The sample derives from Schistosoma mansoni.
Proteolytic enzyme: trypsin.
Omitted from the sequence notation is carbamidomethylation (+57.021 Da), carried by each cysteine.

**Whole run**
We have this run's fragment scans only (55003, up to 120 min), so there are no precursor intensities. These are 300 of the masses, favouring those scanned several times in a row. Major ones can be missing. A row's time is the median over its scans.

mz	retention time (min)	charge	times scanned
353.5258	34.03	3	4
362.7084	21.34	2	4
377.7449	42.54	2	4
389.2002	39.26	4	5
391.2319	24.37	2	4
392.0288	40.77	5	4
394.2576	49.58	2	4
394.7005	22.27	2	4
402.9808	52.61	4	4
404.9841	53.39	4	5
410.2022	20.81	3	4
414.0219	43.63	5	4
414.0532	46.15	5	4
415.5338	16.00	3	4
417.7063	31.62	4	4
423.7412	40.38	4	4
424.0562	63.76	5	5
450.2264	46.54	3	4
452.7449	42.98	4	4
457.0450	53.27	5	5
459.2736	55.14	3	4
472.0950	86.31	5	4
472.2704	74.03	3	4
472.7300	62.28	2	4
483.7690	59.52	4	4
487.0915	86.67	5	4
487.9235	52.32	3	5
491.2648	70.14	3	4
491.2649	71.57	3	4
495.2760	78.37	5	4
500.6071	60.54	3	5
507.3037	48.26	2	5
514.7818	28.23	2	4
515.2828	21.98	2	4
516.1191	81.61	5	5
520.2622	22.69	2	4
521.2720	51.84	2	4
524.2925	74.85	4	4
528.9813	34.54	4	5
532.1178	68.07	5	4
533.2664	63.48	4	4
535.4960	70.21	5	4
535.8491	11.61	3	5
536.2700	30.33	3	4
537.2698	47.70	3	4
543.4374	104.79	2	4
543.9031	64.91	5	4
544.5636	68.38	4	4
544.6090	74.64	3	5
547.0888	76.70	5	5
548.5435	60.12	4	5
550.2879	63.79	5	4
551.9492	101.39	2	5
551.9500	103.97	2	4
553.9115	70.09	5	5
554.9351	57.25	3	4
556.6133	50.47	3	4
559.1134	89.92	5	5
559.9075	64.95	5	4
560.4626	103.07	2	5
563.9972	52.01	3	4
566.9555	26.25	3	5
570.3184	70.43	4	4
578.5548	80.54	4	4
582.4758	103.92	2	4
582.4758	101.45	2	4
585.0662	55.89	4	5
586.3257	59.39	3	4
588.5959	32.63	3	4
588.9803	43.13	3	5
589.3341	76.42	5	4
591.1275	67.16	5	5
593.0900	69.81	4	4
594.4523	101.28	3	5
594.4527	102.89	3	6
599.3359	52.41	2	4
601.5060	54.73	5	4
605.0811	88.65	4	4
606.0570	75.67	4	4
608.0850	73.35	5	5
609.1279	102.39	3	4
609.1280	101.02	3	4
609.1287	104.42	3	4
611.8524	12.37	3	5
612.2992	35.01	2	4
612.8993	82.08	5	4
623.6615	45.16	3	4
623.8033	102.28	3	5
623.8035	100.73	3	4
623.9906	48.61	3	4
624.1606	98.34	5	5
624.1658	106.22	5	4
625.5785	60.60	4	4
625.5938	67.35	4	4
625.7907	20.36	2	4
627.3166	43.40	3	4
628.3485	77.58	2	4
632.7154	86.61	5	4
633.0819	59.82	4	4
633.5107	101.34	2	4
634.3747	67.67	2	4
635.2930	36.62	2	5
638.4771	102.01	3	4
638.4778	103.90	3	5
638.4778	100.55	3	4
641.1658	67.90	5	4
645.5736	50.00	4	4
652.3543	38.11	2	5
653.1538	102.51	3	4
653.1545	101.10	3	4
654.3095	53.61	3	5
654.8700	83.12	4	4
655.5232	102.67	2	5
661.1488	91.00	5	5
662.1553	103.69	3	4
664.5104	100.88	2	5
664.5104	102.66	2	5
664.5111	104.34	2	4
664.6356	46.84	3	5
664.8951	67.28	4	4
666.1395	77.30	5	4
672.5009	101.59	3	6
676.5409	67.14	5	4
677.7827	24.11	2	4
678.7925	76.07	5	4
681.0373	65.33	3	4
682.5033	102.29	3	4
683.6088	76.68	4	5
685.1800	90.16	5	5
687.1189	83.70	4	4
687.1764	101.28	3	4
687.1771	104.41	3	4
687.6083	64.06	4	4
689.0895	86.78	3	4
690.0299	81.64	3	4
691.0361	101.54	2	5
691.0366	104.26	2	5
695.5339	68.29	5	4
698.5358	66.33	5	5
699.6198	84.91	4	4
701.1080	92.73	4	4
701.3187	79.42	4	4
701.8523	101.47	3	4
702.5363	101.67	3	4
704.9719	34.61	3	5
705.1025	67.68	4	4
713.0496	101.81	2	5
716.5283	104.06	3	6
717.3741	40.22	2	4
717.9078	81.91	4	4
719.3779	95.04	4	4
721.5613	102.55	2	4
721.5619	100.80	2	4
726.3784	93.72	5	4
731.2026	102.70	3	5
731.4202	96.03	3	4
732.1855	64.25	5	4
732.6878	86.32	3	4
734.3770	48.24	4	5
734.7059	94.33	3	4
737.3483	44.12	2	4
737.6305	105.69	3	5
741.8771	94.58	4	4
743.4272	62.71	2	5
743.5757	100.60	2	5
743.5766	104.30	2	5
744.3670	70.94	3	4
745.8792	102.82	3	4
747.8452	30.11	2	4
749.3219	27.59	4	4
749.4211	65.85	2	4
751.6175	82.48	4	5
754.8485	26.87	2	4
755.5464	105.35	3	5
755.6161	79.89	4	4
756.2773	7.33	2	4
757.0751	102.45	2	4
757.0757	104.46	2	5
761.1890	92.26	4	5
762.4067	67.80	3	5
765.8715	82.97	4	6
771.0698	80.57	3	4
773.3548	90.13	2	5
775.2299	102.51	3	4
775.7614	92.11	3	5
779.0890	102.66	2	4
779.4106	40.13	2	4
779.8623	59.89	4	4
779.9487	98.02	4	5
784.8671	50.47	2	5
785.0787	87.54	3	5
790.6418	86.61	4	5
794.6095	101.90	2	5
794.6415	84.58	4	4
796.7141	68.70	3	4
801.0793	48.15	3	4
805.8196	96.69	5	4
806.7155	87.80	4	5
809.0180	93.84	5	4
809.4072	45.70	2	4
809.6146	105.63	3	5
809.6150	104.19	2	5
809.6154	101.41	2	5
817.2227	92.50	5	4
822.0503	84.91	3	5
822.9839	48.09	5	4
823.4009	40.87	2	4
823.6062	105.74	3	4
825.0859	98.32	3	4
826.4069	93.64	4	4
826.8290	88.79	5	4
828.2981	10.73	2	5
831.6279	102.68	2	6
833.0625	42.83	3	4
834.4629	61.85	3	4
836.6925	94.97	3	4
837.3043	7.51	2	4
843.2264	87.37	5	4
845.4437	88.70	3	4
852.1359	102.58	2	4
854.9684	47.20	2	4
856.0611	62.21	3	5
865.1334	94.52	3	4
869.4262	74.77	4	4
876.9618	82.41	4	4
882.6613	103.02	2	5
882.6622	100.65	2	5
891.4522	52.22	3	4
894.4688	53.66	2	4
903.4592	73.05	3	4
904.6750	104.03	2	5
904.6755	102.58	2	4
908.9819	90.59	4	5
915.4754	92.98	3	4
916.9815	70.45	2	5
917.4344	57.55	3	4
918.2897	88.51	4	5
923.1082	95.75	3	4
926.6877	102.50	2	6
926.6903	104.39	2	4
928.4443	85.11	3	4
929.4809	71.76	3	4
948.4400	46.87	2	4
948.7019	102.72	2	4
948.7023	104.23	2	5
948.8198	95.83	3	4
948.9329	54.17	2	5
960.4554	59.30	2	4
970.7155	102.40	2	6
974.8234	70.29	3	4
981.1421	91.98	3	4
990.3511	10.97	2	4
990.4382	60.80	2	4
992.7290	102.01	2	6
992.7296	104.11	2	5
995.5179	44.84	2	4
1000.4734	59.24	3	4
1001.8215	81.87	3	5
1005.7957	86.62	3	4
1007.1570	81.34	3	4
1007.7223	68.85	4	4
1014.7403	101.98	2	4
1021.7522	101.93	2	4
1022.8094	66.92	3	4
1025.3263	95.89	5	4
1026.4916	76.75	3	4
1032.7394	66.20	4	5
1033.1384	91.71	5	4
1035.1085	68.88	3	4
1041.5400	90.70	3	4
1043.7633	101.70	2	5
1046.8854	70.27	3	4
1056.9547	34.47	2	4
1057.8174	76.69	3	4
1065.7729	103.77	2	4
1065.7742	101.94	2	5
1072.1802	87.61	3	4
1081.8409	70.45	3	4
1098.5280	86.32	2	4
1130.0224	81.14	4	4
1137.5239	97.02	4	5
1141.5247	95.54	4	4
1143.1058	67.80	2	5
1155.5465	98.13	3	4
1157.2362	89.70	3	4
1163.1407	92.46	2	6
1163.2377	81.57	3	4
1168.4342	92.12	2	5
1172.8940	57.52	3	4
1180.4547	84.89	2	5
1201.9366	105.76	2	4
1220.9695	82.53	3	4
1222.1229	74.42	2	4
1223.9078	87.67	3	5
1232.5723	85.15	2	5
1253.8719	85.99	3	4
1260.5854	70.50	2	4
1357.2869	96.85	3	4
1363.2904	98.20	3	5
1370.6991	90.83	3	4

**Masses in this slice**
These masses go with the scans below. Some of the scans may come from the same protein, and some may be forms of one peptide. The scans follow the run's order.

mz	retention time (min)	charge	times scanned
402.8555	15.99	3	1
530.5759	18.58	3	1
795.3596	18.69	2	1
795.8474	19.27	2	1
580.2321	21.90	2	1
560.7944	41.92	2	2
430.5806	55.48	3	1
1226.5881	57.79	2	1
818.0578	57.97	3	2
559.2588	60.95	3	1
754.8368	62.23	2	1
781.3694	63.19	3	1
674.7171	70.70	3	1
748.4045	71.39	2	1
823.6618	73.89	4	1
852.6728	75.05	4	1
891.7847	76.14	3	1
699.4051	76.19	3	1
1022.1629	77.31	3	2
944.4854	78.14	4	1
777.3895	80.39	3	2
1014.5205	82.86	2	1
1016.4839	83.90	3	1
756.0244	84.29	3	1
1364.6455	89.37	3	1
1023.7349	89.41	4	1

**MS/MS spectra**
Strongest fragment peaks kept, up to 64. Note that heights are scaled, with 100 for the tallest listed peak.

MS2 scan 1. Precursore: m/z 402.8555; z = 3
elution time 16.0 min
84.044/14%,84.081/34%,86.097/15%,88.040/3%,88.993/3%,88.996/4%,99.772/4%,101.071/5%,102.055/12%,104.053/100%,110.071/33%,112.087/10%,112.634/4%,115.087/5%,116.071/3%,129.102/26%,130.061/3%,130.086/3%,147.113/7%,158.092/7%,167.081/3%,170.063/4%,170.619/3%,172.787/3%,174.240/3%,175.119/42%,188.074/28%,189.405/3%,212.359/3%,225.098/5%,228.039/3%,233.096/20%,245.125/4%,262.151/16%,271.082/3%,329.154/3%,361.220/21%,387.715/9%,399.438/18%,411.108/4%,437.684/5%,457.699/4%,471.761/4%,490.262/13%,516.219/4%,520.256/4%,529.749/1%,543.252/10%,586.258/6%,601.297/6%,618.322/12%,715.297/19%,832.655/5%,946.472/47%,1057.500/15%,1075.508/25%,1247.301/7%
Matches: {"MEGDRQEVSR": "99%"}
What each peak is: 175.119 -> y1 +R, 262.151 -> y2 +S, 361.220 -> y3 +V, 490.262 -> y4 +E, 618.322 -> y5 +Q, 387.715 -> y6++ +R, 946.472 -> y8 +GD, 1075.508 -> y9 +E, 158.092 -> y1-NH3, 245.125 -> y2-NH3, 601.297 -> y5-NH3, 1057.500 -> y9-H2O, 529.749 -> y9-NH3++, 233.096 -> a2, 84.044 -> immonium E-H2O, 88.040 -> immonium D, 101.071 -> immonium Q, 102.055 -> immonium E, 104.053 -> immonium M, 112.087 -> immonium R-NH3

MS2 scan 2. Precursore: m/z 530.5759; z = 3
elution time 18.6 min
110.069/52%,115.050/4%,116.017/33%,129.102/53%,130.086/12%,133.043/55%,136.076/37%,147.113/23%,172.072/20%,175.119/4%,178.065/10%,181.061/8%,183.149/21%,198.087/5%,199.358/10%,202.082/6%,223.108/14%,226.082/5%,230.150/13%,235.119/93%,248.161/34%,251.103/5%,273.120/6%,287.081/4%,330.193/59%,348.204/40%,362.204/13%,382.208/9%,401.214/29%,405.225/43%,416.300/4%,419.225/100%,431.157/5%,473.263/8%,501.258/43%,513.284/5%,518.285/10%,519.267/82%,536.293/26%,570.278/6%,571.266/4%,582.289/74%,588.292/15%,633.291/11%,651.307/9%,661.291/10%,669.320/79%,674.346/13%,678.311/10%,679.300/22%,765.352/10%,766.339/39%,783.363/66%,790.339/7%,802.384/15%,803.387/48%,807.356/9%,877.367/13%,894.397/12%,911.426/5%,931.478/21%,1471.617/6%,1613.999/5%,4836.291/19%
Matches: {"HPIGNCQNSYGNTK": "99%"}
What each peak is: 147.113 -> y1 +K, 248.161 -> y2 +T, 362.204 -> y3 +N, 419.225 -> y4 +G, 582.289 -> y5 +Y, 669.320 -> y6 +S, 783.363 -> y7 +N, 911.426 -> y8 +Q, 678.311 -> y12++, 235.119 -> b2 +HP, 348.204 -> b3 +I, 405.225 -> b4 +G, 519.267 -> b5 +N, 679.300 -> b6 +C, 807.356 -> b7 +Q, 129.102 -> y1-H2O, 130.086 -> y1-NH3, 230.150 -> y2-H2O, 401.214 -> y4-H2O, 651.307 -> y6-H2O, 765.352 -> y7-H2O, 766.339 -> y7-NH3, 894.397 -> y8-NH3, 330.193 -> b3-H2O, 501.258 -> b5-H2O, 661.291 -> b6-H2O, 172.072 -> internal GN, 202.082 -> internal NS, 223.108 -> internal SY-CO, 251.103 -> internal SY, 273.120 -> internal GNT, 382.208 -> internal PIGN, 133.043 -> immonium C(cam), 136.076 -> immonium Y

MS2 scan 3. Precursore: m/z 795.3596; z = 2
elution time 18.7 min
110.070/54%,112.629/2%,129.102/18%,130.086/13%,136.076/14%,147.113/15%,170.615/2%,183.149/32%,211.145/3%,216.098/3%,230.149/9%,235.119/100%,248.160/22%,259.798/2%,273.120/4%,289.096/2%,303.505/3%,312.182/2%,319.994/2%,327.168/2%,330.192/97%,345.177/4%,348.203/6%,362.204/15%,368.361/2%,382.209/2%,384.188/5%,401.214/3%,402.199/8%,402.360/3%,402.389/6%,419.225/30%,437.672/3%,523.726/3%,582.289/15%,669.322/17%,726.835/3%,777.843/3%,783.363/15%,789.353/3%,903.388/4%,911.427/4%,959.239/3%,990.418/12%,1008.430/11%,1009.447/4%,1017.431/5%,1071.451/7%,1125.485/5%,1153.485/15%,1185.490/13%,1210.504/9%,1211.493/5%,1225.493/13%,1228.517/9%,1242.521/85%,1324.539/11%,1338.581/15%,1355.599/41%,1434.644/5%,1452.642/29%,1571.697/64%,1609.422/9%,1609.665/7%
The same neutral mass as scan 2, in a different charge state and at about the same time. Recurring here: that scan's y1, y2, y3, y4, y5, y6, y7 and y8.
Matches: {"HPIGNCQNSYGNTK": "99%"}
What each peak is: 147.113 -> y1 +K, 248.160 -> y2 +T, 362.204 -> y3 +N, 419.225 -> y4 +G, 582.289 -> y5 +Y, 669.322 -> y6 +S, 783.363 -> y7 +N, 911.427 -> y8 +Q, 1071.451 -> y9 +C, 1185.490 -> y10 +N, 1242.521 -> y11 +G, 1355.599 -> y12 +I, 1452.642 -> y13 +P, 726.835 -> y13++, 235.119 -> b2 +HP, 348.203 -> b3 +I, 1008.430 -> b9, 1228.517 -> b11 +YG, 129.102 -> y1-H2O, 130.086 -> y1-NH3, 230.149 -> y2-H2O, 345.177 -> y3-NH3, 401.214 -> y4-H2O, 402.199 -> y4-NH3, 1225.493 -> y11-NH3, 1338.581 -> y12-NH3, 1434.644 -> y13-H2O, 330.192 -> b3-H2O, 789.353 -> b7-H2O, 903.388 -> b8-H2O, 990.418 -> b9-H2O, 1153.485 -> b10-H2O, 1210.504 -> b11-H2O, 1211.493 -> b11-NH3, 1324.539 -> b12-H2O, 183.149 -> internal PI-CO, 211.145 -> internal PI, 216.098 -> internal NT, 273.120 -> internal GNT, 289.096 -> internal CQ, 382.209 -> internal PIGN, 110.070 -> immonium H, 136.076 -> immonium Y

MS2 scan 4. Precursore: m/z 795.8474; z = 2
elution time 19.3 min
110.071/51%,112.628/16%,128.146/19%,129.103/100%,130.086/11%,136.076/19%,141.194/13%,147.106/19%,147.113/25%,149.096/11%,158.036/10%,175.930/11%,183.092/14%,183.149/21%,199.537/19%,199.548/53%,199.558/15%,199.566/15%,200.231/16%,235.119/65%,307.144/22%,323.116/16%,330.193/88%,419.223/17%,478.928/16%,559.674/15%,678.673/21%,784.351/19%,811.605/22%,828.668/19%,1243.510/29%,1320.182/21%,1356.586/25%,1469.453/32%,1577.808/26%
Against scan 2, this peptide measures about 0.97 Da heavier. The peaks in common include scan 2's b2, y1 and y4. Shifted by that mass: scan 2's y7 to 784.351.
Matches: {"HPIGNCQN[Deamidated]SYGNTK": "65%", "HPIGN[Deamidated]CQNSYGNTK": "5%", "another sequence or form": "30%"}
What each peak is, taking the likeliest candidate: 147.113 -> y1 +K, 419.223 -> y4 +GNT, 784.351 -> y7 +N[Deamidated]SY, 1243.510 -> y11, 1356.586 -> y12 +I, 235.119 -> b2 +HP, 129.103 -> y1-H2O, 130.086 -> y1-NH3, 330.193 -> b3-H2O, 110.071 -> immonium H, 136.076 -> immonium Y

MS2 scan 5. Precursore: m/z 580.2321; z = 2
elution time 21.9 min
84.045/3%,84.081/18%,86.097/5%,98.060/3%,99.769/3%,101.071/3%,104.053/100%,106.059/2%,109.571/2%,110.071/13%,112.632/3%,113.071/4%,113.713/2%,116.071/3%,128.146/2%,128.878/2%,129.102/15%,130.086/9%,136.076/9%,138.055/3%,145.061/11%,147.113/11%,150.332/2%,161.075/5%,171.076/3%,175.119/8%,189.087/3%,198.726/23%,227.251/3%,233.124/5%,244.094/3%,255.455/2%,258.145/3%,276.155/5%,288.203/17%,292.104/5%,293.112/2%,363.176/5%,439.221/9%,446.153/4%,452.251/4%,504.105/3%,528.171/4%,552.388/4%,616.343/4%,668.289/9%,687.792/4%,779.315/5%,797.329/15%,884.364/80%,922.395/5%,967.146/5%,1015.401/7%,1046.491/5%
Matches: {"SGMSENDYEK": "99%"}
What each peak is: 147.113 -> y1 +K, 276.155 -> y2 +E, 439.221 -> y3 +Y, 668.289 -> y5 +ND, 797.329 -> y6 +E, 884.364 -> y7 +S, 1015.401 -> y8 +M, 145.061 -> b2 +SG, 129.102 -> y1-H2O, 130.086 -> y1-NH3, 258.145 -> y2-H2O, 779.315 -> y6-H2O, 244.094 -> internal EN, 293.112 -> internal YE, 446.153 -> internal SEND, 84.045 -> immonium E-H2O, 84.081 -> immonium K-NH3, 104.053 -> immonium M, 136.076 -> immonium Y

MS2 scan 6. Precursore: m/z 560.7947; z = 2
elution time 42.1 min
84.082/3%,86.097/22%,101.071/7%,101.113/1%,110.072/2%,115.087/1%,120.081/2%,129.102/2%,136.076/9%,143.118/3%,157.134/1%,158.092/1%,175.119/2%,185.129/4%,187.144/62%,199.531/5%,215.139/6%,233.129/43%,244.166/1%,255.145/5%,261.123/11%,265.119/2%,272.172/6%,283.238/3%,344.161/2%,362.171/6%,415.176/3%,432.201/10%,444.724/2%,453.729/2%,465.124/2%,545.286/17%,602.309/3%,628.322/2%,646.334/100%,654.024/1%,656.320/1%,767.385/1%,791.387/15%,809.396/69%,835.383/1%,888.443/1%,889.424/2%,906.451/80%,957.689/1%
Matches: {"TIPYTICPR": "99%"}
What each peak is: 175.119 -> y1 +R, 272.172 -> y2 +P, 432.201 -> y3 +C, 545.286 -> y4 +I, 646.334 -> y5 +T, 809.396 -> y6 +Y, 906.451 -> y7 +P, 453.729 -> y7++, 215.139 -> b2 +TI, 158.092 -> y1-NH3, 255.145 -> y2-NH3, 415.176 -> y3-NH3, 628.322 -> y5-H2O, 791.387 -> y6-H2O, 888.443 -> y7-H2O, 889.424 -> y7-NH3, 444.724 -> y7-H2O++, 187.144 -> a2, 233.129 -> internal PY-CO, 261.123 -> internal PY, 265.119 -> internal YT, 344.161 -> internal PYT-H2O, 362.171 -> internal PYT, 86.097 -> immonium L/I, 136.076 -> immonium Y

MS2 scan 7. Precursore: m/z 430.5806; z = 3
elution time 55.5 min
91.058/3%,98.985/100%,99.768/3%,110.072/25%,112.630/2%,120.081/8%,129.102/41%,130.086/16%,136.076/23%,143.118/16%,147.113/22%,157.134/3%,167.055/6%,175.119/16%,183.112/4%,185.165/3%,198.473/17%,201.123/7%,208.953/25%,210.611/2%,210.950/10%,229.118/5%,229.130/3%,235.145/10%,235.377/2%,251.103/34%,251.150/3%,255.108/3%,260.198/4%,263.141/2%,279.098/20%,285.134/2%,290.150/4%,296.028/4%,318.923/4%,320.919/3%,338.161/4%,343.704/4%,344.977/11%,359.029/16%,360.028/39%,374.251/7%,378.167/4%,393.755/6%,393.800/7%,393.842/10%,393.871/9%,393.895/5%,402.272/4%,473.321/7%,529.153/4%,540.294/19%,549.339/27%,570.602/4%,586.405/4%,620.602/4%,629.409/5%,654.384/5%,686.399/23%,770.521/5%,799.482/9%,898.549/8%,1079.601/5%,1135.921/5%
Matches: {"IDYVIHFAALK": "99%"}
What each peak is: 147.113 -> y1 +K, 260.198 -> y2 +L, 402.272 -> y4 +AA, 549.339 -> y5 +F, 686.399 -> y6 +H, 343.704 -> y6++, 799.482 -> y7 +I, 898.549 -> y8 +V, 229.118 -> b2 +ID, 129.102 -> y1-H2O, 130.086 -> y1-NH3, 201.123 -> a2, 290.150 -> internal FAA, 378.167 -> internal DYV, 110.072 -> immonium H, 120.081 -> immonium F, 136.076 -> immonium Y

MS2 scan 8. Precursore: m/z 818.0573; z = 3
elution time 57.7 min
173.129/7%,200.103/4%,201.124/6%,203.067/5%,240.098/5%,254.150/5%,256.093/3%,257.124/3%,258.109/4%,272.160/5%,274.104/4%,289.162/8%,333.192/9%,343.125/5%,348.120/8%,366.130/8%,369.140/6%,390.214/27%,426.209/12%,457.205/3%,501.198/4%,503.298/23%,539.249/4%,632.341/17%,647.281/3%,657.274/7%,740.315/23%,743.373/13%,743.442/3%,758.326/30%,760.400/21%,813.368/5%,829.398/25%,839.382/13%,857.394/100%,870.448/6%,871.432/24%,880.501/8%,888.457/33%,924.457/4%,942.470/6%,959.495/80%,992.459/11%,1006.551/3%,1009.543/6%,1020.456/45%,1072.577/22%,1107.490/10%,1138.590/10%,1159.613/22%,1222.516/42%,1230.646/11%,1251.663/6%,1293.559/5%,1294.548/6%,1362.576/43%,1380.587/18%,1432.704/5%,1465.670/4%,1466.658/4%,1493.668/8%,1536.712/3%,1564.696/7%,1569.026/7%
Matches: {"RPGDCATVYSDASLAQQELGWK": "99%"}
What each peak is: 333.192 -> y2 +WK, 390.214 -> y3 +G, 503.298 -> y4 +L, 632.341 -> y5 +E, 760.400 -> y6 +Q, 888.457 -> y7 +Q, 959.495 -> y8 +A, 1072.577 -> y9 +L, 1159.613 -> y10 +S, 1230.646 -> y11 +A, 1432.704 -> y13 +SD, 426.209 -> b4, 657.274 -> b6 +CA, 758.326 -> b7 +T, 857.394 -> b8 +V, 1020.456 -> b9 +Y, 1107.490 -> b10 +S, 1222.516 -> b11 +D, 1293.559 -> b12 +A, 647.281 -> b12++, 1380.587 -> b13 +S, 1493.668 -> b14 +L, 1564.696 -> b15 +A, 743.373 -> y6-NH3, 870.448 -> y7-H2O, 871.432 -> y7-NH3, 942.470 -> y8-NH3, 740.315 -> b7-H2O, 839.382 -> b8-H2O, 1362.576 -> b13-H2O, 829.398 -> a8, 992.459 -> a9, 1465.670 -> a14, 1536.712 -> a15, 173.129 -> internal TV-CO, 200.103 -> internal AQ, 201.124 -> internal TV, 203.067 -> internal SD, 240.098 -> internal QE-H2O, 254.150 -> internal ATV-H2O, 256.093 -> internal SDA-H2O, 257.124 -> internal QQ, 258.109 -> internal QE, 272.160 -> internal ATV, 274.104 -> internal SDA, 348.120 -> internal YSD-H2O, 366.130 -> internal YSD, 457.205 -> internal AQQE

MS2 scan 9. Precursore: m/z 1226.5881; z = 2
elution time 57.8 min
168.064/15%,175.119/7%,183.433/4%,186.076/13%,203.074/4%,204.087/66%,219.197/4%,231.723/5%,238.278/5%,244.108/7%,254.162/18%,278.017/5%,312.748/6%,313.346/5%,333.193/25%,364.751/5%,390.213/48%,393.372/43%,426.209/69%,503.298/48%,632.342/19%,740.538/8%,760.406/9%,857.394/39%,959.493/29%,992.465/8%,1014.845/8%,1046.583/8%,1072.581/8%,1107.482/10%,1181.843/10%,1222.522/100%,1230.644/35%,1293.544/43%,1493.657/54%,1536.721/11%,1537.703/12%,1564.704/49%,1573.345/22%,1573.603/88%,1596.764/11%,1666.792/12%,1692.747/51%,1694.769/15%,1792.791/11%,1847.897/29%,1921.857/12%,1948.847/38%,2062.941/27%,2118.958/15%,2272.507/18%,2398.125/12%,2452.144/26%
The same neutral mass as scan 8, at another charge and at about the same time. Shared peaks include scan 8's y2, y3, y4, y5, y6, y8, y9 and y11.
Matches: {"RPGDCATVYSDASLAQQELGWK": "99%"}
What each peak is: 333.193 -> y2 +WK, 390.213 -> y3 +G, 503.298 -> y4 +L, 632.342 -> y5 +E, 760.406 -> y6 +Q, 959.493 -> y8 +AQ, 1072.581 -> y9 +L, 1230.644 -> y11 +AS, 254.162 -> b2 +RP, 426.209 -> b4 +GD, 857.394 -> b8, 1107.482 -> b10 +YS, 1222.522 -> b11 +D, 1293.544 -> b12 +A, 1493.657 -> b14 +SL, 1564.704 -> b15 +A, 1692.747 -> b16 +Q, 2062.941 -> b19 +QEL, 2452.144 -> precursor, 244.108 -> internal GW

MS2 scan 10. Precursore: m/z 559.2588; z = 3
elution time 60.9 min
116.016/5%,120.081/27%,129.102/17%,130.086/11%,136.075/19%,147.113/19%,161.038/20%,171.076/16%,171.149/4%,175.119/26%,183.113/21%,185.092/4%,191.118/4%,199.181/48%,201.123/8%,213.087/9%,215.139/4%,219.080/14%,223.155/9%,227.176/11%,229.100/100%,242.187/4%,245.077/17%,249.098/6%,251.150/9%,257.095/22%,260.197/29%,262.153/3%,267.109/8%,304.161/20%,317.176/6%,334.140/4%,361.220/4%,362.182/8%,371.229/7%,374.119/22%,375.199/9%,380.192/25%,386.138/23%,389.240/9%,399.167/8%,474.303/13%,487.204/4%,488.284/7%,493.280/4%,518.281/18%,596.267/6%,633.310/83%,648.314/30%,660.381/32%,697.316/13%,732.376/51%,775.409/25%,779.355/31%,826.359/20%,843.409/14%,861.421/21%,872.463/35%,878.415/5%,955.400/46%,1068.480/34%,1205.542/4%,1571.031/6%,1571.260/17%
Matches: {"FADYTAQVMCLAER as its M+1 isotope": "98%"}
What each peak is: 175.119 -> y1 +R, 304.161 -> y2 +E, 375.199 -> y3 +A, 488.284 -> y4 +L, 648.314 -> y5 +C, 779.355 -> y6 +M, 878.415 -> y7 +V, 334.140 -> b3 +FAD, 191.118 -> a2, 120.081 -> immonium F, 136.075 -> immonium Y

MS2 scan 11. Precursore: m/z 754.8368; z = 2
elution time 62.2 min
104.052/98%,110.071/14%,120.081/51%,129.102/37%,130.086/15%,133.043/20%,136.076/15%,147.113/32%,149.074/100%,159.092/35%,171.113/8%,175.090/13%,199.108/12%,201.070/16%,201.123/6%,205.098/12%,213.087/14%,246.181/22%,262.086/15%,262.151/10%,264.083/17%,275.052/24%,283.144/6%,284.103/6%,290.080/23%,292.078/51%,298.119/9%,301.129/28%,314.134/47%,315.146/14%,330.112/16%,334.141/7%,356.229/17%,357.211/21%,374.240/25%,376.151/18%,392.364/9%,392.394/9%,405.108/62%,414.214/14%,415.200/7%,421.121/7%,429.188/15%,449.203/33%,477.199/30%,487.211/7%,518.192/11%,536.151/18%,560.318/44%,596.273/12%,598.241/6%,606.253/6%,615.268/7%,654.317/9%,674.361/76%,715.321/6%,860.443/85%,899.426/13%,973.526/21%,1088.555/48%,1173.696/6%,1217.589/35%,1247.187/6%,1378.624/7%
Matches: {"MCEDLWNWQVK": "99%"}
What each peak is: 147.113 -> y1 +K, 246.181 -> y2 +V, 374.240 -> y3 +Q, 560.318 -> y4 +W, 674.361 -> y5 +N, 860.443 -> y6 +W, 973.526 -> y7 +L, 1088.555 -> y8 +D, 1217.589 -> y9 +E, 292.078 -> b2 +MC, 421.121 -> b3 +E, 536.151 -> b4 +D, 129.102 -> y1-H2O, 130.086 -> y1-NH3, 356.229 -> y3-H2O, 357.211 -> y3-NH3, 264.083 -> a2, 262.086 -> internal CE-CO, 290.080 -> internal CE, 301.129 -> internal WN, 315.146 -> internal WQ, 405.108 -> internal CED, 414.214 -> internal LWN, 415.200 -> internal DLW, 429.188 -> internal NWQ, 487.211 -> internal WNW, 518.192 -> internal CEDL, 615.268 -> internal WNWQ, 104.052 -> immonium M, 133.043 -> immonium C(cam), 159.092 -> immonium W

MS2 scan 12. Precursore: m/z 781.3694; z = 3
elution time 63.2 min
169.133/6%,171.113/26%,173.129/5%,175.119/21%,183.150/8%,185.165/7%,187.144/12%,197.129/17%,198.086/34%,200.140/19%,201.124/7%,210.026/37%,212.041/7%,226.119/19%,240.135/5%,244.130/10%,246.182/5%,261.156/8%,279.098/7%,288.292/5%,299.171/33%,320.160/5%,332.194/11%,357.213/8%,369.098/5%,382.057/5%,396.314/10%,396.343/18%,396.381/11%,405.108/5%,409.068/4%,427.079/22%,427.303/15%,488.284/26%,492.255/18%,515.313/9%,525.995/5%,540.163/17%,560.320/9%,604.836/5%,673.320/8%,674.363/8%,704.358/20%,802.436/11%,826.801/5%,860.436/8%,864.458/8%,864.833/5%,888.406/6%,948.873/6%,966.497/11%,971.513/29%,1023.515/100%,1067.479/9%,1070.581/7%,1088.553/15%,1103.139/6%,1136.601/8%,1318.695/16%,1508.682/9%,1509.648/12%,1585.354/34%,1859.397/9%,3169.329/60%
Relative to scan 11, the neutral mass is about 833.43 Da heavier. Recurring here: scan 11's y2, y4, y5, y6 and y8.
Matches: {"AKYDIDKMCEDLWNWQVK": "90%"}
What each peak is: 246.182 -> y2 +VK, 560.320 -> y4 +WQ, 674.363 -> y5 +N, 860.436 -> y6 +W, 1088.553 -> y8 +DL, 1508.682 -> y11 +MCE, 200.140 -> b2 +AK, 357.213 -> y3-NH3
Likely also present: GIQISGSPFHFTVGPITDGVANK, charge 3, m/z 781.41; its peaks: 171.113 -> b2, 261.156 -> y2, 299.171 -> b3, 332.194 -> y3, 488.284 -> y5, 704.358 -> y7, 971.513 -> y10, 1070.581 -> y11, 1318.695 -> y13

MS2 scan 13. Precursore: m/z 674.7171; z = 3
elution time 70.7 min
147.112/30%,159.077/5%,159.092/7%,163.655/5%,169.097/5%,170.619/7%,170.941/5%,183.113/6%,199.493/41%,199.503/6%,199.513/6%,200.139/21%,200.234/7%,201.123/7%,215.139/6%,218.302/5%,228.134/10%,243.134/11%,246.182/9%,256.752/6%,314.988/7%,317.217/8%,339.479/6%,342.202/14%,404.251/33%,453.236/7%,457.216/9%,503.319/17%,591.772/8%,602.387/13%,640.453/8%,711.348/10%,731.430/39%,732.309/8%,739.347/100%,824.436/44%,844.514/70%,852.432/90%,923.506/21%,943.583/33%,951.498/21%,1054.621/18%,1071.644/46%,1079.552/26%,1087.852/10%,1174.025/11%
Matches: {"GRNEPANLVQVLEVVSAVK": "99%"}
What each peak is: 147.112 -> y1 +K, 246.182 -> y2 +V, 317.217 -> y3 +A, 404.251 -> y4 +S, 503.319 -> y5 +V, 602.387 -> y6 +V, 731.430 -> y7 +E, 844.514 -> y8 +L, 943.583 -> y9 +V, 1071.644 -> y10 +Q, 457.216 -> b4, 739.347 -> b7 +PAN, 852.432 -> b8 +L, 951.498 -> b9 +V, 1079.552 -> b10 +Q, 1054.621 -> y10-NH3, 824.436 -> a8, 923.506 -> a9, 159.077 -> internal SA, 169.097 -> internal PA, 200.139 -> internal NL-CO, 215.139 -> internal LE-CO, 228.134 -> internal NL, 243.134 -> internal LE, 342.202 -> internal VLE

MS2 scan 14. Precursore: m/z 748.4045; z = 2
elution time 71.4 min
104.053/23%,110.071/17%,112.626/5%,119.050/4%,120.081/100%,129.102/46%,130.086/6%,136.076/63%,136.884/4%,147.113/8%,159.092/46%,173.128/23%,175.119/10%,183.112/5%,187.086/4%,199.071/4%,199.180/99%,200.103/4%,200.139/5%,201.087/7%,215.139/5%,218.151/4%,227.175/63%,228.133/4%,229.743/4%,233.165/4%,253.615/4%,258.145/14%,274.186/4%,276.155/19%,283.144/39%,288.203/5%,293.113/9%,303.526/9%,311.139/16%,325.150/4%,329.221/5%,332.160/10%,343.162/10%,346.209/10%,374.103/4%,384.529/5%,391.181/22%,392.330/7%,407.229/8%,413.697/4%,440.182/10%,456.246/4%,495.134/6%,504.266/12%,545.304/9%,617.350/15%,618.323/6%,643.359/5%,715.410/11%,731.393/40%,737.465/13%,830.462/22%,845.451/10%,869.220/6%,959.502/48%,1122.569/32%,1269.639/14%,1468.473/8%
Matches: {"LLFYEVNLLDEK": "99%"}
What each peak is: 147.113 -> y1 +K, 276.155 -> y2 +E, 391.181 -> y3 +D, 504.266 -> y4 +L, 617.350 -> y5 +L, 731.393 -> y6 +N, 830.462 -> y7 +V, 959.502 -> y8 +E, 1122.569 -> y9 +Y, 1269.639 -> y10 +F, 227.175 -> b2 +LL, 129.102 -> y1-H2O, 130.086 -> y1-NH3, 258.145 -> y2-H2O, 199.180 -> a2, 200.139 -> internal NL-CO, 228.133 -> internal NL, 283.144 -> internal FY-CO, 293.113 -> internal YE, 311.139 -> internal FY, 325.150 -> internal EVN-H2O, 343.162 -> internal EVN, 440.182 -> internal FYE, 456.246 -> internal EVNL, 120.081 -> immonium F, 136.076 -> immonium Y

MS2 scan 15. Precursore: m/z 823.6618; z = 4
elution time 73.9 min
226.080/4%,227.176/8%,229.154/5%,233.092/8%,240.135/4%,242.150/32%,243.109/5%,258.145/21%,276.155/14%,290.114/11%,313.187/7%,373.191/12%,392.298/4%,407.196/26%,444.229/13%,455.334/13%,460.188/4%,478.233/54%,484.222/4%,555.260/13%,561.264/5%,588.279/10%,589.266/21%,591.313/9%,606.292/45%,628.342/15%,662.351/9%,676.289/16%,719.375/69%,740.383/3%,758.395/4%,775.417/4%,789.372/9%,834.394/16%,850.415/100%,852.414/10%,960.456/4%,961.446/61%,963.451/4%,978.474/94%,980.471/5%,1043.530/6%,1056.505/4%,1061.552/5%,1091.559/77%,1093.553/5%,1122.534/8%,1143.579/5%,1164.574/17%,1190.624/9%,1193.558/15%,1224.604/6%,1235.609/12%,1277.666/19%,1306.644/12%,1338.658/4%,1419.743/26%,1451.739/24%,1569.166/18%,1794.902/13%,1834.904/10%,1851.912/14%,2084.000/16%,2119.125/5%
Matches: {"VKQNCGFKVYNLGTGQGYSVLQMIQAMEK": "99%"}
What each peak is: 276.155 -> y2 +EK, 407.196 -> y3 +M, 478.233 -> y4 +A, 606.292 -> y5 +Q, 719.375 -> y6 +I, 850.415 -> y7 +M, 978.474 -> y8 +Q, 1091.559 -> y9 +L, 1190.624 -> y10 +V, 1277.666 -> y11 +S, 834.394 -> b7, 1061.552 -> b9 +KV, 1338.658 -> b11 +YN, 1451.739 -> b12 +L, 1794.902 -> b16, 1851.912 -> b17 +G, 258.145 -> y2-H2O, 588.279 -> y5-H2O, 589.266 -> y5-NH3, 960.456 -> y8-H2O, 961.446 -> y8-NH3, 1834.904 -> b17-NH3, 2084.000 -> b19-H2O, 242.150 -> internal LQ, 243.109 -> internal QN, 313.187 -> internal IQA, 373.191 -> internal LQM, 444.229 -> internal MIQA, 460.188 -> internal QAME

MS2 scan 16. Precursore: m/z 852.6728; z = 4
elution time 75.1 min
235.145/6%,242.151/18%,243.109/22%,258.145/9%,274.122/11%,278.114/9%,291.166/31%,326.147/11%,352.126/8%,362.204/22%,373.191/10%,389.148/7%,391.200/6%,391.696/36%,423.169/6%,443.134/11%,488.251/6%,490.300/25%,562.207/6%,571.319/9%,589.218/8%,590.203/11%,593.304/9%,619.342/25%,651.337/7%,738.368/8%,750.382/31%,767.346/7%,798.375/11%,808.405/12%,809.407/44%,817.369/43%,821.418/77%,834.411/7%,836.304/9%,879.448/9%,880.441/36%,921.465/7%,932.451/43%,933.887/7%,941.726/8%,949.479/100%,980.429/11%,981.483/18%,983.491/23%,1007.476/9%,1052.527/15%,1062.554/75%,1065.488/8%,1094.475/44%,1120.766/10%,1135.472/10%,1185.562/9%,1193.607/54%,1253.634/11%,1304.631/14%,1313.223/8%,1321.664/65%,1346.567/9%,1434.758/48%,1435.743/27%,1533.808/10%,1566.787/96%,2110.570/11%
Matches: {"QNCGFKVYNLGTGQGYSVLQMIQAMEKASGK": "90%"}
What each peak is: 291.166 -> y3 +SGK, 362.204 -> y4 +A, 490.300 -> y5 +K, 619.342 -> y6 +E, 750.382 -> y7 +M, 821.418 -> y8 +A, 949.479 -> y9 +Q, 1062.554 -> y10 +I, 1193.607 -> y11 +M, 1321.664 -> y12 +Q, 1434.758 -> y13 +L, 1533.808 -> y14 +V, 243.109 -> b2 +QN, 932.451 -> y9-NH3, 1304.631 -> y12-NH3, 443.134 -> b4-NH3, 589.218 -> b5-H2O, 590.203 -> b5-NH3, 817.369 -> b7-NH3, 980.429 -> b8-NH3, 1094.475 -> b9-NH3, 242.151 -> internal LQ, 258.145 -> internal EK, 278.114 -> internal YN, 373.191 -> internal LQM, 391.200 -> internal YNL

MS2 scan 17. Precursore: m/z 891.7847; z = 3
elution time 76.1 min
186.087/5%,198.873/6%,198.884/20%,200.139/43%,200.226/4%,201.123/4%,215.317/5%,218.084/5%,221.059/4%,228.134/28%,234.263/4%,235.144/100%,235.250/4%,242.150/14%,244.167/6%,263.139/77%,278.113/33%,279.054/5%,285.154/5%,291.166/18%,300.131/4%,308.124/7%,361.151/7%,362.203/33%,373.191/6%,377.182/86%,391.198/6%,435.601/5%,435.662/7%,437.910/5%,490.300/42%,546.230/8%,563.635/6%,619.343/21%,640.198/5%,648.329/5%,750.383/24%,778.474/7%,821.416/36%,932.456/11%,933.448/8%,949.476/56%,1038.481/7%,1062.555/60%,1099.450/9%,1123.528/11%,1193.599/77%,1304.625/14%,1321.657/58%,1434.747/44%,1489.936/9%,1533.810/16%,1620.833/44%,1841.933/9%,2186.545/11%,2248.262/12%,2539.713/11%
Against scan 16, this peptide measures about 734.33 Da lighter. The peaks in common include that scan's y7, y8, y9, y10, y11, y12, y13 and y14.
Matches: {"VYNLGTGQGYSVLQMIQAMEKASGK": "99%"}
What each peak is: 291.166 -> y3 +SGK, 362.203 -> y4 +A, 490.300 -> y5 +K, 619.343 -> y6 +E, 750.383 -> y7 +M, 821.416 -> y8 +A, 949.476 -> y9 +Q, 1062.555 -> y10 +I, 1193.599 -> y11 +M, 1321.657 -> y12 +Q, 1434.747 -> y13 +L, 1533.810 -> y14 +V, 1620.833 -> y15 +S, 263.139 -> b2 +VY, 377.182 -> b3 +N, 648.329 -> b6 +LGT, 932.456 -> y9-NH3, 1304.625 -> y12-NH3, 235.144 -> a2, 186.087 -> internal GQ, 200.139 -> internal KA, 228.134 -> internal NL, 242.150 -> internal LQ, 278.113 -> internal YN, 285.154 -> internal NLG, 308.124 -> internal GYS, 373.191 -> internal LQM, 391.198 -> internal YNL

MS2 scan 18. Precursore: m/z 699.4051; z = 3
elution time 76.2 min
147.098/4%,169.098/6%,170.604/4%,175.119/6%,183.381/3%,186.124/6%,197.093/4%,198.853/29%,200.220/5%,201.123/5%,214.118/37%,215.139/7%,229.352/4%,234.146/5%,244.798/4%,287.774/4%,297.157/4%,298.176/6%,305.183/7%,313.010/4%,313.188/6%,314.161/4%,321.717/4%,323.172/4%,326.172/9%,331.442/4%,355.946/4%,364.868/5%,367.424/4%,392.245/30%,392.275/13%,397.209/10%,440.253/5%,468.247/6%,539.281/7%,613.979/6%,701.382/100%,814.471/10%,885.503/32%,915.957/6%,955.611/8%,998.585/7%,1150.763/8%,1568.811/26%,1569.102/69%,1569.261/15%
Matches: {"VNVTAAITLTNLAIPDLAASK": "90%"}
What each peak is: 234.146 -> y2 +SK, 305.183 -> y3 +A, 701.382 -> y7, 814.471 -> y8 +I, 885.503 -> y9 +A, 998.585 -> y10 +L, 214.118 -> b2 +VN, 313.188 -> b3 +V, 197.093 -> b2-NH3, 397.209 -> b4-NH3, 468.247 -> b5-NH3, 539.281 -> b6-NH3, 186.124 -> a2, 201.123 -> internal VT, 215.139 -> internal IT, 326.172 -> internal IPD

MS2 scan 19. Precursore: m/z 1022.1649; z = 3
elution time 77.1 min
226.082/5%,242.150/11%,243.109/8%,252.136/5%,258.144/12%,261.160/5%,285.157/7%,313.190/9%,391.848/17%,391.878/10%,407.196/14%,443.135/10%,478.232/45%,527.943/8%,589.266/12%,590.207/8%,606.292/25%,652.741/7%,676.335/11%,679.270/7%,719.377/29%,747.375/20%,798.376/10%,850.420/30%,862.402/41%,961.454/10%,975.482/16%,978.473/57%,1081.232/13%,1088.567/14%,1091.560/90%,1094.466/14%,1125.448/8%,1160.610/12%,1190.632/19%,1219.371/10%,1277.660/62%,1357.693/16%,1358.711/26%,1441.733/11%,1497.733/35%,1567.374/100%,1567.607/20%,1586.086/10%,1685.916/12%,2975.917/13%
Against scan 15, the neutral mass is about 227.15 Da lighter. Recurring here: scan 15's y4, y5, y6, y7, y8, y9, y10 and y11.
Matches: {"QNCGFKVYNLGTGQGYSVLQMIQAMEK": "90%"}
What each peak is: 407.196 -> y3 +MEK, 478.232 -> y4 +A, 606.292 -> y5 +Q, 719.377 -> y6 +I, 850.420 -> y7 +M, 978.473 -> y8 +Q, 1091.560 -> y9 +L, 1190.632 -> y10 +V, 1277.660 -> y11 +S, 1497.733 -> y13 +GY, 243.109 -> b2 +QN, 258.144 -> y2-H2O, 589.266 -> y5-NH3, 961.454 -> y8-NH3, 226.082 -> b2-NH3, 443.135 -> b4-NH3, 590.207 -> b5-NH3, 1094.466 -> b9-NH3, 242.150 -> internal LQ, 285.157 -> internal NLG

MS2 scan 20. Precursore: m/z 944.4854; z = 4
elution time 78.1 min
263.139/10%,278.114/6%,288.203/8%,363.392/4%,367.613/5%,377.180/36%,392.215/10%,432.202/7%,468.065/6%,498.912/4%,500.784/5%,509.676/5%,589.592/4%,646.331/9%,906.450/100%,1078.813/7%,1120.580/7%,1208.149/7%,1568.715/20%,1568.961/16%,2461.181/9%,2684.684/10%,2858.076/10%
Relative to scan 6, the neutral mass is about 2654.34 Da heavier. Recurring here: scan 6's y3, y5 and y7.
Matches: {"VYNLGTGQGYSVLQMIQAMEKASGKTIPYTICPR": "60%", "another sequence or form": "40%"}
What each peak is: 432.202 -> y3 +CPR, 646.331 -> y5 +TI, 906.450 -> y7 +PY, 1120.580 -> y9 +TI, 263.139 -> b2 +VY, 377.180 -> b3 +N, 278.114 -> internal YN

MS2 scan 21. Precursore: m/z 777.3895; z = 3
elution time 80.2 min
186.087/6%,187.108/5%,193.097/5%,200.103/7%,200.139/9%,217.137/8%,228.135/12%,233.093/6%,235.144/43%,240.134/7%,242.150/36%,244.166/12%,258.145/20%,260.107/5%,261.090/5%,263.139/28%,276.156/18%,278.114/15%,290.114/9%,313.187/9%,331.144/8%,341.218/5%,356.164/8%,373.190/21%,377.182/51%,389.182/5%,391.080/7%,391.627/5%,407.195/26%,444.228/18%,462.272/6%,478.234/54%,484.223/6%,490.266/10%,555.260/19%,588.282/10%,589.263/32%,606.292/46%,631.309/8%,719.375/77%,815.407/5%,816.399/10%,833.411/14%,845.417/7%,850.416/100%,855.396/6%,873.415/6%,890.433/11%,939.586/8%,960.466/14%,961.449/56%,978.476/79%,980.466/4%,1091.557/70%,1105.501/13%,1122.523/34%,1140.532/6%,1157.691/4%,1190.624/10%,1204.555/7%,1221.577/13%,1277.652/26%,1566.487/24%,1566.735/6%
Relative to scan 17, this peptide measures about 343.19 Da lighter. The peaks in common include that scan's b2 and b3. Moved by the same mass: scan 17's y6 to 276.156 (y2 here), y7 to 407.195 (y3 here), y8 to 478.234 (y4 here), y9 to 606.292 (y5 here), y10 to 719.375 (y6 here).
Matches: {"VYNLGTGQGYSVLQMIQAMEK": "99%"}
What each peak is: 276.156 -> y2 +EK, 407.195 -> y3 +M, 478.234 -> y4 +A, 606.292 -> y5 +Q, 719.375 -> y6 +I, 850.416 -> y7 +M, 978.476 -> y8 +Q, 1091.557 -> y9 +L, 1190.624 -> y10 +V, 1277.652 -> y11 +S, 263.139 -> b2 +VY, 377.182 -> b3 +N, 490.266 -> b4 +L, 833.411 -> b8, 890.433 -> b9 +G, 1140.532 -> b11 +YS, 258.145 -> y2-H2O, 389.182 -> y3-H2O, 588.282 -> y5-H2O, 589.263 -> y5-NH3, 960.466 -> y8-H2O, 961.449 -> y8-NH3, 631.309 -> b6-NH3, 815.407 -> b8-H2O, 873.415 -> b9-NH3, 1122.523 -> b11-H2O, 235.144 -> a2, 462.272 -> a4, 186.087 -> internal GQ, 187.108 -> internal SV, 200.103 -> internal QA, 200.139 -> internal NL-CO, 228.135 -> internal NL, 242.150 -> internal LQ, 260.107 -> internal QM, 261.090 -> internal ME, 278.114 -> internal YN, 313.187 -> internal IQA, 331.144 -> internal QAM, 341.218 -> internal VLQ, 373.190 -> internal LQM, 444.228 -> internal MIQA

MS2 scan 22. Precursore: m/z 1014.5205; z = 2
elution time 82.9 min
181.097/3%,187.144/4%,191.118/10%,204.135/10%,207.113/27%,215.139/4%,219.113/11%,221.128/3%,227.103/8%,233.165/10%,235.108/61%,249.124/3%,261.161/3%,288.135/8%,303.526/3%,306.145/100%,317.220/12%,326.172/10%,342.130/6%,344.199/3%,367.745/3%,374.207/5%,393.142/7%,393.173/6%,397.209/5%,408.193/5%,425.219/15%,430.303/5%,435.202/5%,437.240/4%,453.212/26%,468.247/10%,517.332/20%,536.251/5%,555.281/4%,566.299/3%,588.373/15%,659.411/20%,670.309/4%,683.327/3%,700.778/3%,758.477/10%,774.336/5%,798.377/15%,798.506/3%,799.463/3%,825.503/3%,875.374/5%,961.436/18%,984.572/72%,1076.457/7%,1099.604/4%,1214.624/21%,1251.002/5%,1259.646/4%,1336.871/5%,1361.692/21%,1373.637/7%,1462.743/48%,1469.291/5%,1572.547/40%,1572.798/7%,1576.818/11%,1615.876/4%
Matches: {"SFAFITFDDPEVAASLLGK": "99%"}
What each peak is: 204.135 -> y2 +GK, 317.220 -> y3 +L, 430.303 -> y4 +L, 517.332 -> y5 +S, 588.373 -> y6 +A, 659.411 -> y7 +A, 758.477 -> y8 +V, 984.572 -> y10 +PE, 1099.604 -> y11 +D, 1214.624 -> y12 +D, 1361.692 -> y13 +F, 1462.743 -> y14 +T, 235.108 -> b2 +SF, 306.145 -> b3 +A, 453.212 -> b4 +F, 566.299 -> b5 +I, 288.135 -> b3-H2O, 435.202 -> b4-H2O, 207.113 -> a2, 425.219 -> a4, 187.144 -> internal IT-CO, 191.118 -> internal FA-CO, 215.139 -> internal IT, 219.113 -> internal FA, 221.128 -> internal TF-CO, 227.103 -> internal PE, 233.165 -> internal FI-CO, 249.124 -> internal TF, 261.161 -> internal FI, 326.172 -> internal PEV, 342.130 -> internal DPE, 397.209 -> internal PEVA, 468.247 -> internal PEVAA, 555.281 -> internal PEVAAS

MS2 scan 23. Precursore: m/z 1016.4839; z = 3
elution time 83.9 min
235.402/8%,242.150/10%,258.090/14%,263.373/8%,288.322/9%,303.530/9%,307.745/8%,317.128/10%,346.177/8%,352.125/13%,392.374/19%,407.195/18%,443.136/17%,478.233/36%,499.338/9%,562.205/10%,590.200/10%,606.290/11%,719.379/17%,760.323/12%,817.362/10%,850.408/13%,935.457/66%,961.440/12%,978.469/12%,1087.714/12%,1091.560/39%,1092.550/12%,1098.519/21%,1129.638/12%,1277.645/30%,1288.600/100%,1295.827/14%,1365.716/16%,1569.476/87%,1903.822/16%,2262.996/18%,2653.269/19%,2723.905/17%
Compared with scan 19, this peptide measures about 17.04 Da lighter. Recurring here: that scan's y3, y4, y5, y6, y7, y8, y9 and y11.
Matches: {"[Gln->pyro-Glu]-QNCGFKVYNLGTGQGYSVLQMIQAMEK": "90%"}
What each peak is: 407.195 -> y3 +MEK, 478.233 -> y4 +A, 606.290 -> y5 +Q, 719.379 -> y6 +I, 850.408 -> y7 +M, 978.469 -> y8 +Q, 1091.560 -> y9 +L, 1277.645 -> y11 +SV, 443.136 -> b4, 590.200 -> b5 +F, 817.362 -> b7 +KV, 961.440 -> y8-NH3, 562.205 -> a5

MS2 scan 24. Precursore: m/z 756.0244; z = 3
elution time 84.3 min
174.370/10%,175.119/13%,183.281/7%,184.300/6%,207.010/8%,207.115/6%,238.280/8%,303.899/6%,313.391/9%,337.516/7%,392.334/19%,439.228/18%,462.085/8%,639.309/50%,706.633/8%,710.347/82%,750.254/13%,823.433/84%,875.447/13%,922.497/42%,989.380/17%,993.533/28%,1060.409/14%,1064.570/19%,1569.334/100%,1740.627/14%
Matches: {"N[Deamidated]GSMGGMNPAAAAAAAVLAAEYTR": "70%", "NGSMGGMN[Deamidated]PAAAAAAAVLAAEYTR": "10%", "another sequence or form": "20%"}
What each peak is, taking the likeliest candidate: 175.119 -> y1 +R, 439.228 -> y3 +YT, 639.309 -> y5 +AE, 710.347 -> y6 +A, 823.433 -> y7 +L, 922.497 -> y8 +V, 993.533 -> y9 +A, 1064.570 -> y10 +A, 750.254 -> b8, 989.380 -> b11 +PAA, 1060.409 -> b12 +A

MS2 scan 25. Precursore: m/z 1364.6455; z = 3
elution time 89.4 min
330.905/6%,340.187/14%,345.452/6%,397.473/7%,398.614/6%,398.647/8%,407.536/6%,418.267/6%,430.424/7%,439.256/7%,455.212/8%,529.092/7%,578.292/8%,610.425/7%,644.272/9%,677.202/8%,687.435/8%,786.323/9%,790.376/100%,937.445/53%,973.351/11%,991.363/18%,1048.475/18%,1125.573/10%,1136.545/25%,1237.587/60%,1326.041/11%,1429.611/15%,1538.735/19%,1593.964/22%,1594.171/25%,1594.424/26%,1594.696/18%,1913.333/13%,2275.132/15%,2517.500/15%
Matches: {"ICETEDDQPIEVPLEDDDTLLLSTLTAQFPDCTGLK": "90%"}
What each peak is: 418.267 -> y4, 578.292 -> y5 +C, 790.376 -> y7 +PD, 937.445 -> y8 +F, 1136.545 -> y10 +AQ, 1237.587 -> y11 +T, 1538.735 -> y14 +STL, 991.363 -> b8, 1429.611 -> b12, 1048.475 -> y9-NH3, 973.351 -> b8-H2O, 340.187 -> internal PIE, 439.256 -> internal PIEV, 455.212 -> internal PLED, 644.272 -> internal PDCTGL

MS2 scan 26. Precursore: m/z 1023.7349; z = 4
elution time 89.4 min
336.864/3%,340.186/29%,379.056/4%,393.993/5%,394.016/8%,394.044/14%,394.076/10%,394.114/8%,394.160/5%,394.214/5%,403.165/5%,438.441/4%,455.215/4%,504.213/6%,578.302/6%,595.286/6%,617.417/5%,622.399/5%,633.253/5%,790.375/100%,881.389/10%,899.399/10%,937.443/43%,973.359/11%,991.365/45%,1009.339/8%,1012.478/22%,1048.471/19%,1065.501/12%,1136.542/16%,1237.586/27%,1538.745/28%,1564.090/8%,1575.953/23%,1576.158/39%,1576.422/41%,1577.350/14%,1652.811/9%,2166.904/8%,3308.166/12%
The same neutral mass as scan 25, in a different charge state and at about the same time. The peaks in common include scan 25's b8, y5, y7, y8, y10, y11 and y14.
Matches: {"ICETEDDQPIEVPLEDDDTLLLSTLTAQFPDCTGLK": "90%"}
What each peak is: 578.302 -> y5, 790.375 -> y7 +PD, 937.443 -> y8 +F, 1065.501 -> y9 +Q, 1136.542 -> y10 +A, 1237.586 -> y11 +T, 1538.745 -> y14 +STL, 403.165 -> b3 +ICE, 504.213 -> b4 +T, 633.253 -> b5 +E, 991.365 -> b8 +DDQ, 1048.471 -> y9-NH3, 973.359 -> b8-H2O, 340.186 -> internal PIE, 455.215 -> internal PLED

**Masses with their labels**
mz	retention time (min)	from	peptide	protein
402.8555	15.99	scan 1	MEGDRQEVSR	Tar DNA-binding protein, putative (A0A3Q0KFT4)
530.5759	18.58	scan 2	HPIGNCQNSYGNTK	UDP-glucose 4-epimerase (G4VEM1)
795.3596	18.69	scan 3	HPIGNCQNSYGNTK	UDP-glucose 4-epimerase (G4VEM1)
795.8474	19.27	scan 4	HPIGNCQN[Deamidated]SYGNTK (uncertain)	UDP-glucose 4-epimerase (G4VEM1), if the peptide is right
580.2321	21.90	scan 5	SGMSENDYEK	Putative tropinone reductase (G4VFX0)
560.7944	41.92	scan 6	TIPYTICPR	UDP-glucose 4-epimerase (G4VEM1)
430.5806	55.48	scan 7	IDYVIHFAALK	UDP-glucose 4-epimerase (G4VEM1)
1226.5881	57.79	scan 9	RPGDCATVYSDASLAQQELGWK	UDP-glucose 4-epimerase (G4VEM1)
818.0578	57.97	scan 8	RPGDCATVYSDASLAQQELGWK	UDP-glucose 4-epimerase (G4VEM1)
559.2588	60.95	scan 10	FADYTAQVMCLAER as its M+1 isotope	Tar DNA-binding protein, putative (A0A3Q0KFT4)
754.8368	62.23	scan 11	MCEDLWNWQVK	UDP-glucose 4-epimerase (G4VEM1)
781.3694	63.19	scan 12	AKYDIDKMCEDLWNWQVK	UDP-glucose 4-epimerase (G4VEM1)
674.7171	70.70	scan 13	GRNEPANLVQVLEVVSAVK	Deoxyribonuclease TATDN1 (G4V664)
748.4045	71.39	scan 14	LLFYEVNLLDEK	UDP-glucose 4-epimerase (G4VEM1)
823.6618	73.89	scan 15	VKQNCGFKVYNLGTGQGYSVLQMIQAMEK	UDP-glucose 4-epimerase (G4VEM1)
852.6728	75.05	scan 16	QNCGFKVYNLGTGQGYSVLQMIQAMEKASGK	UDP-glucose 4-epimerase (G4VEM1)
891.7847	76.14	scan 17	VYNLGTGQGYSVLQMIQAMEKASGK	UDP-glucose 4-epimerase (G4VEM1)
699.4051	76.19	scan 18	VNVTAAITLTNLAIPDLAASK	Putative tropinone reductase (G4VFX0)
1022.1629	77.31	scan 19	QNCGFKVYNLGTGQGYSVLQMIQAMEK	UDP-glucose 4-epimerase (G4VEM1)
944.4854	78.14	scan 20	VYNLGTGQGYSVLQMIQAMEKASGKTIPYTICPR (uncertain)	UDP-glucose 4-epimerase (G4VEM1), if the peptide is right
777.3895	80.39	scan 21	VYNLGTGQGYSVLQMIQAMEK	UDP-glucose 4-epimerase (G4VEM1)
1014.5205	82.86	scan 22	SFAFITFDDPEVAASLLGK	Tar DNA-binding protein, putative (A0A3Q0KFT4)
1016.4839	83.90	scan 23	[Gln->pyro-Glu]-QNCGFKVYNLGTGQGYSVLQMIQAMEK	UDP-glucose 4-epimerase (G4VEM1)
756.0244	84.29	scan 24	N[Deamidated]GSMGGMNPAAAAAAAVLAAEYTR (site uncertain)	Tar DNA-binding protein, putative (A0A3Q0KFT4)
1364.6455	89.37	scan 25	ICETEDDQPIEVPLEDDDTLLLSTLTAQFPDCTGLK	Tar DNA-binding protein, putative (A0A3Q0KFT4)
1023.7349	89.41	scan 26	ICETEDDQPIEVPLEDDDTLLLSTLTAQFPDCTGLK	Tar DNA-binding protein, putative (A0A3Q0KFT4)

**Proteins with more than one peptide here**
- Scans 1, 10, 22, 24, 25 and 26: 5 peptides of Tar DNA-binding protein, putative (A0A3Q0KFT4). These scans cover residues 9-44, 156-169, 186-195, 232-250 and 330-353 of its 446 residues.
- Scans 2, 3, 6, 7, 8, 9, 11, 12, 14, 15, 16, 17, 19, 21 and 23: 12 peptides of UDP-glucose 4-epimerase (G4VEM1). These scans cover residues 58-69, 80-90, 146-159 and 256-337 of its 350 residues. Scans 4 and 20 may belong here too.
- Scans 5 and 18: 2 peptides of Putative tropinone reductase (G4VFX0). These scans cover residues 122-142 and 204-213 of its 265 residues.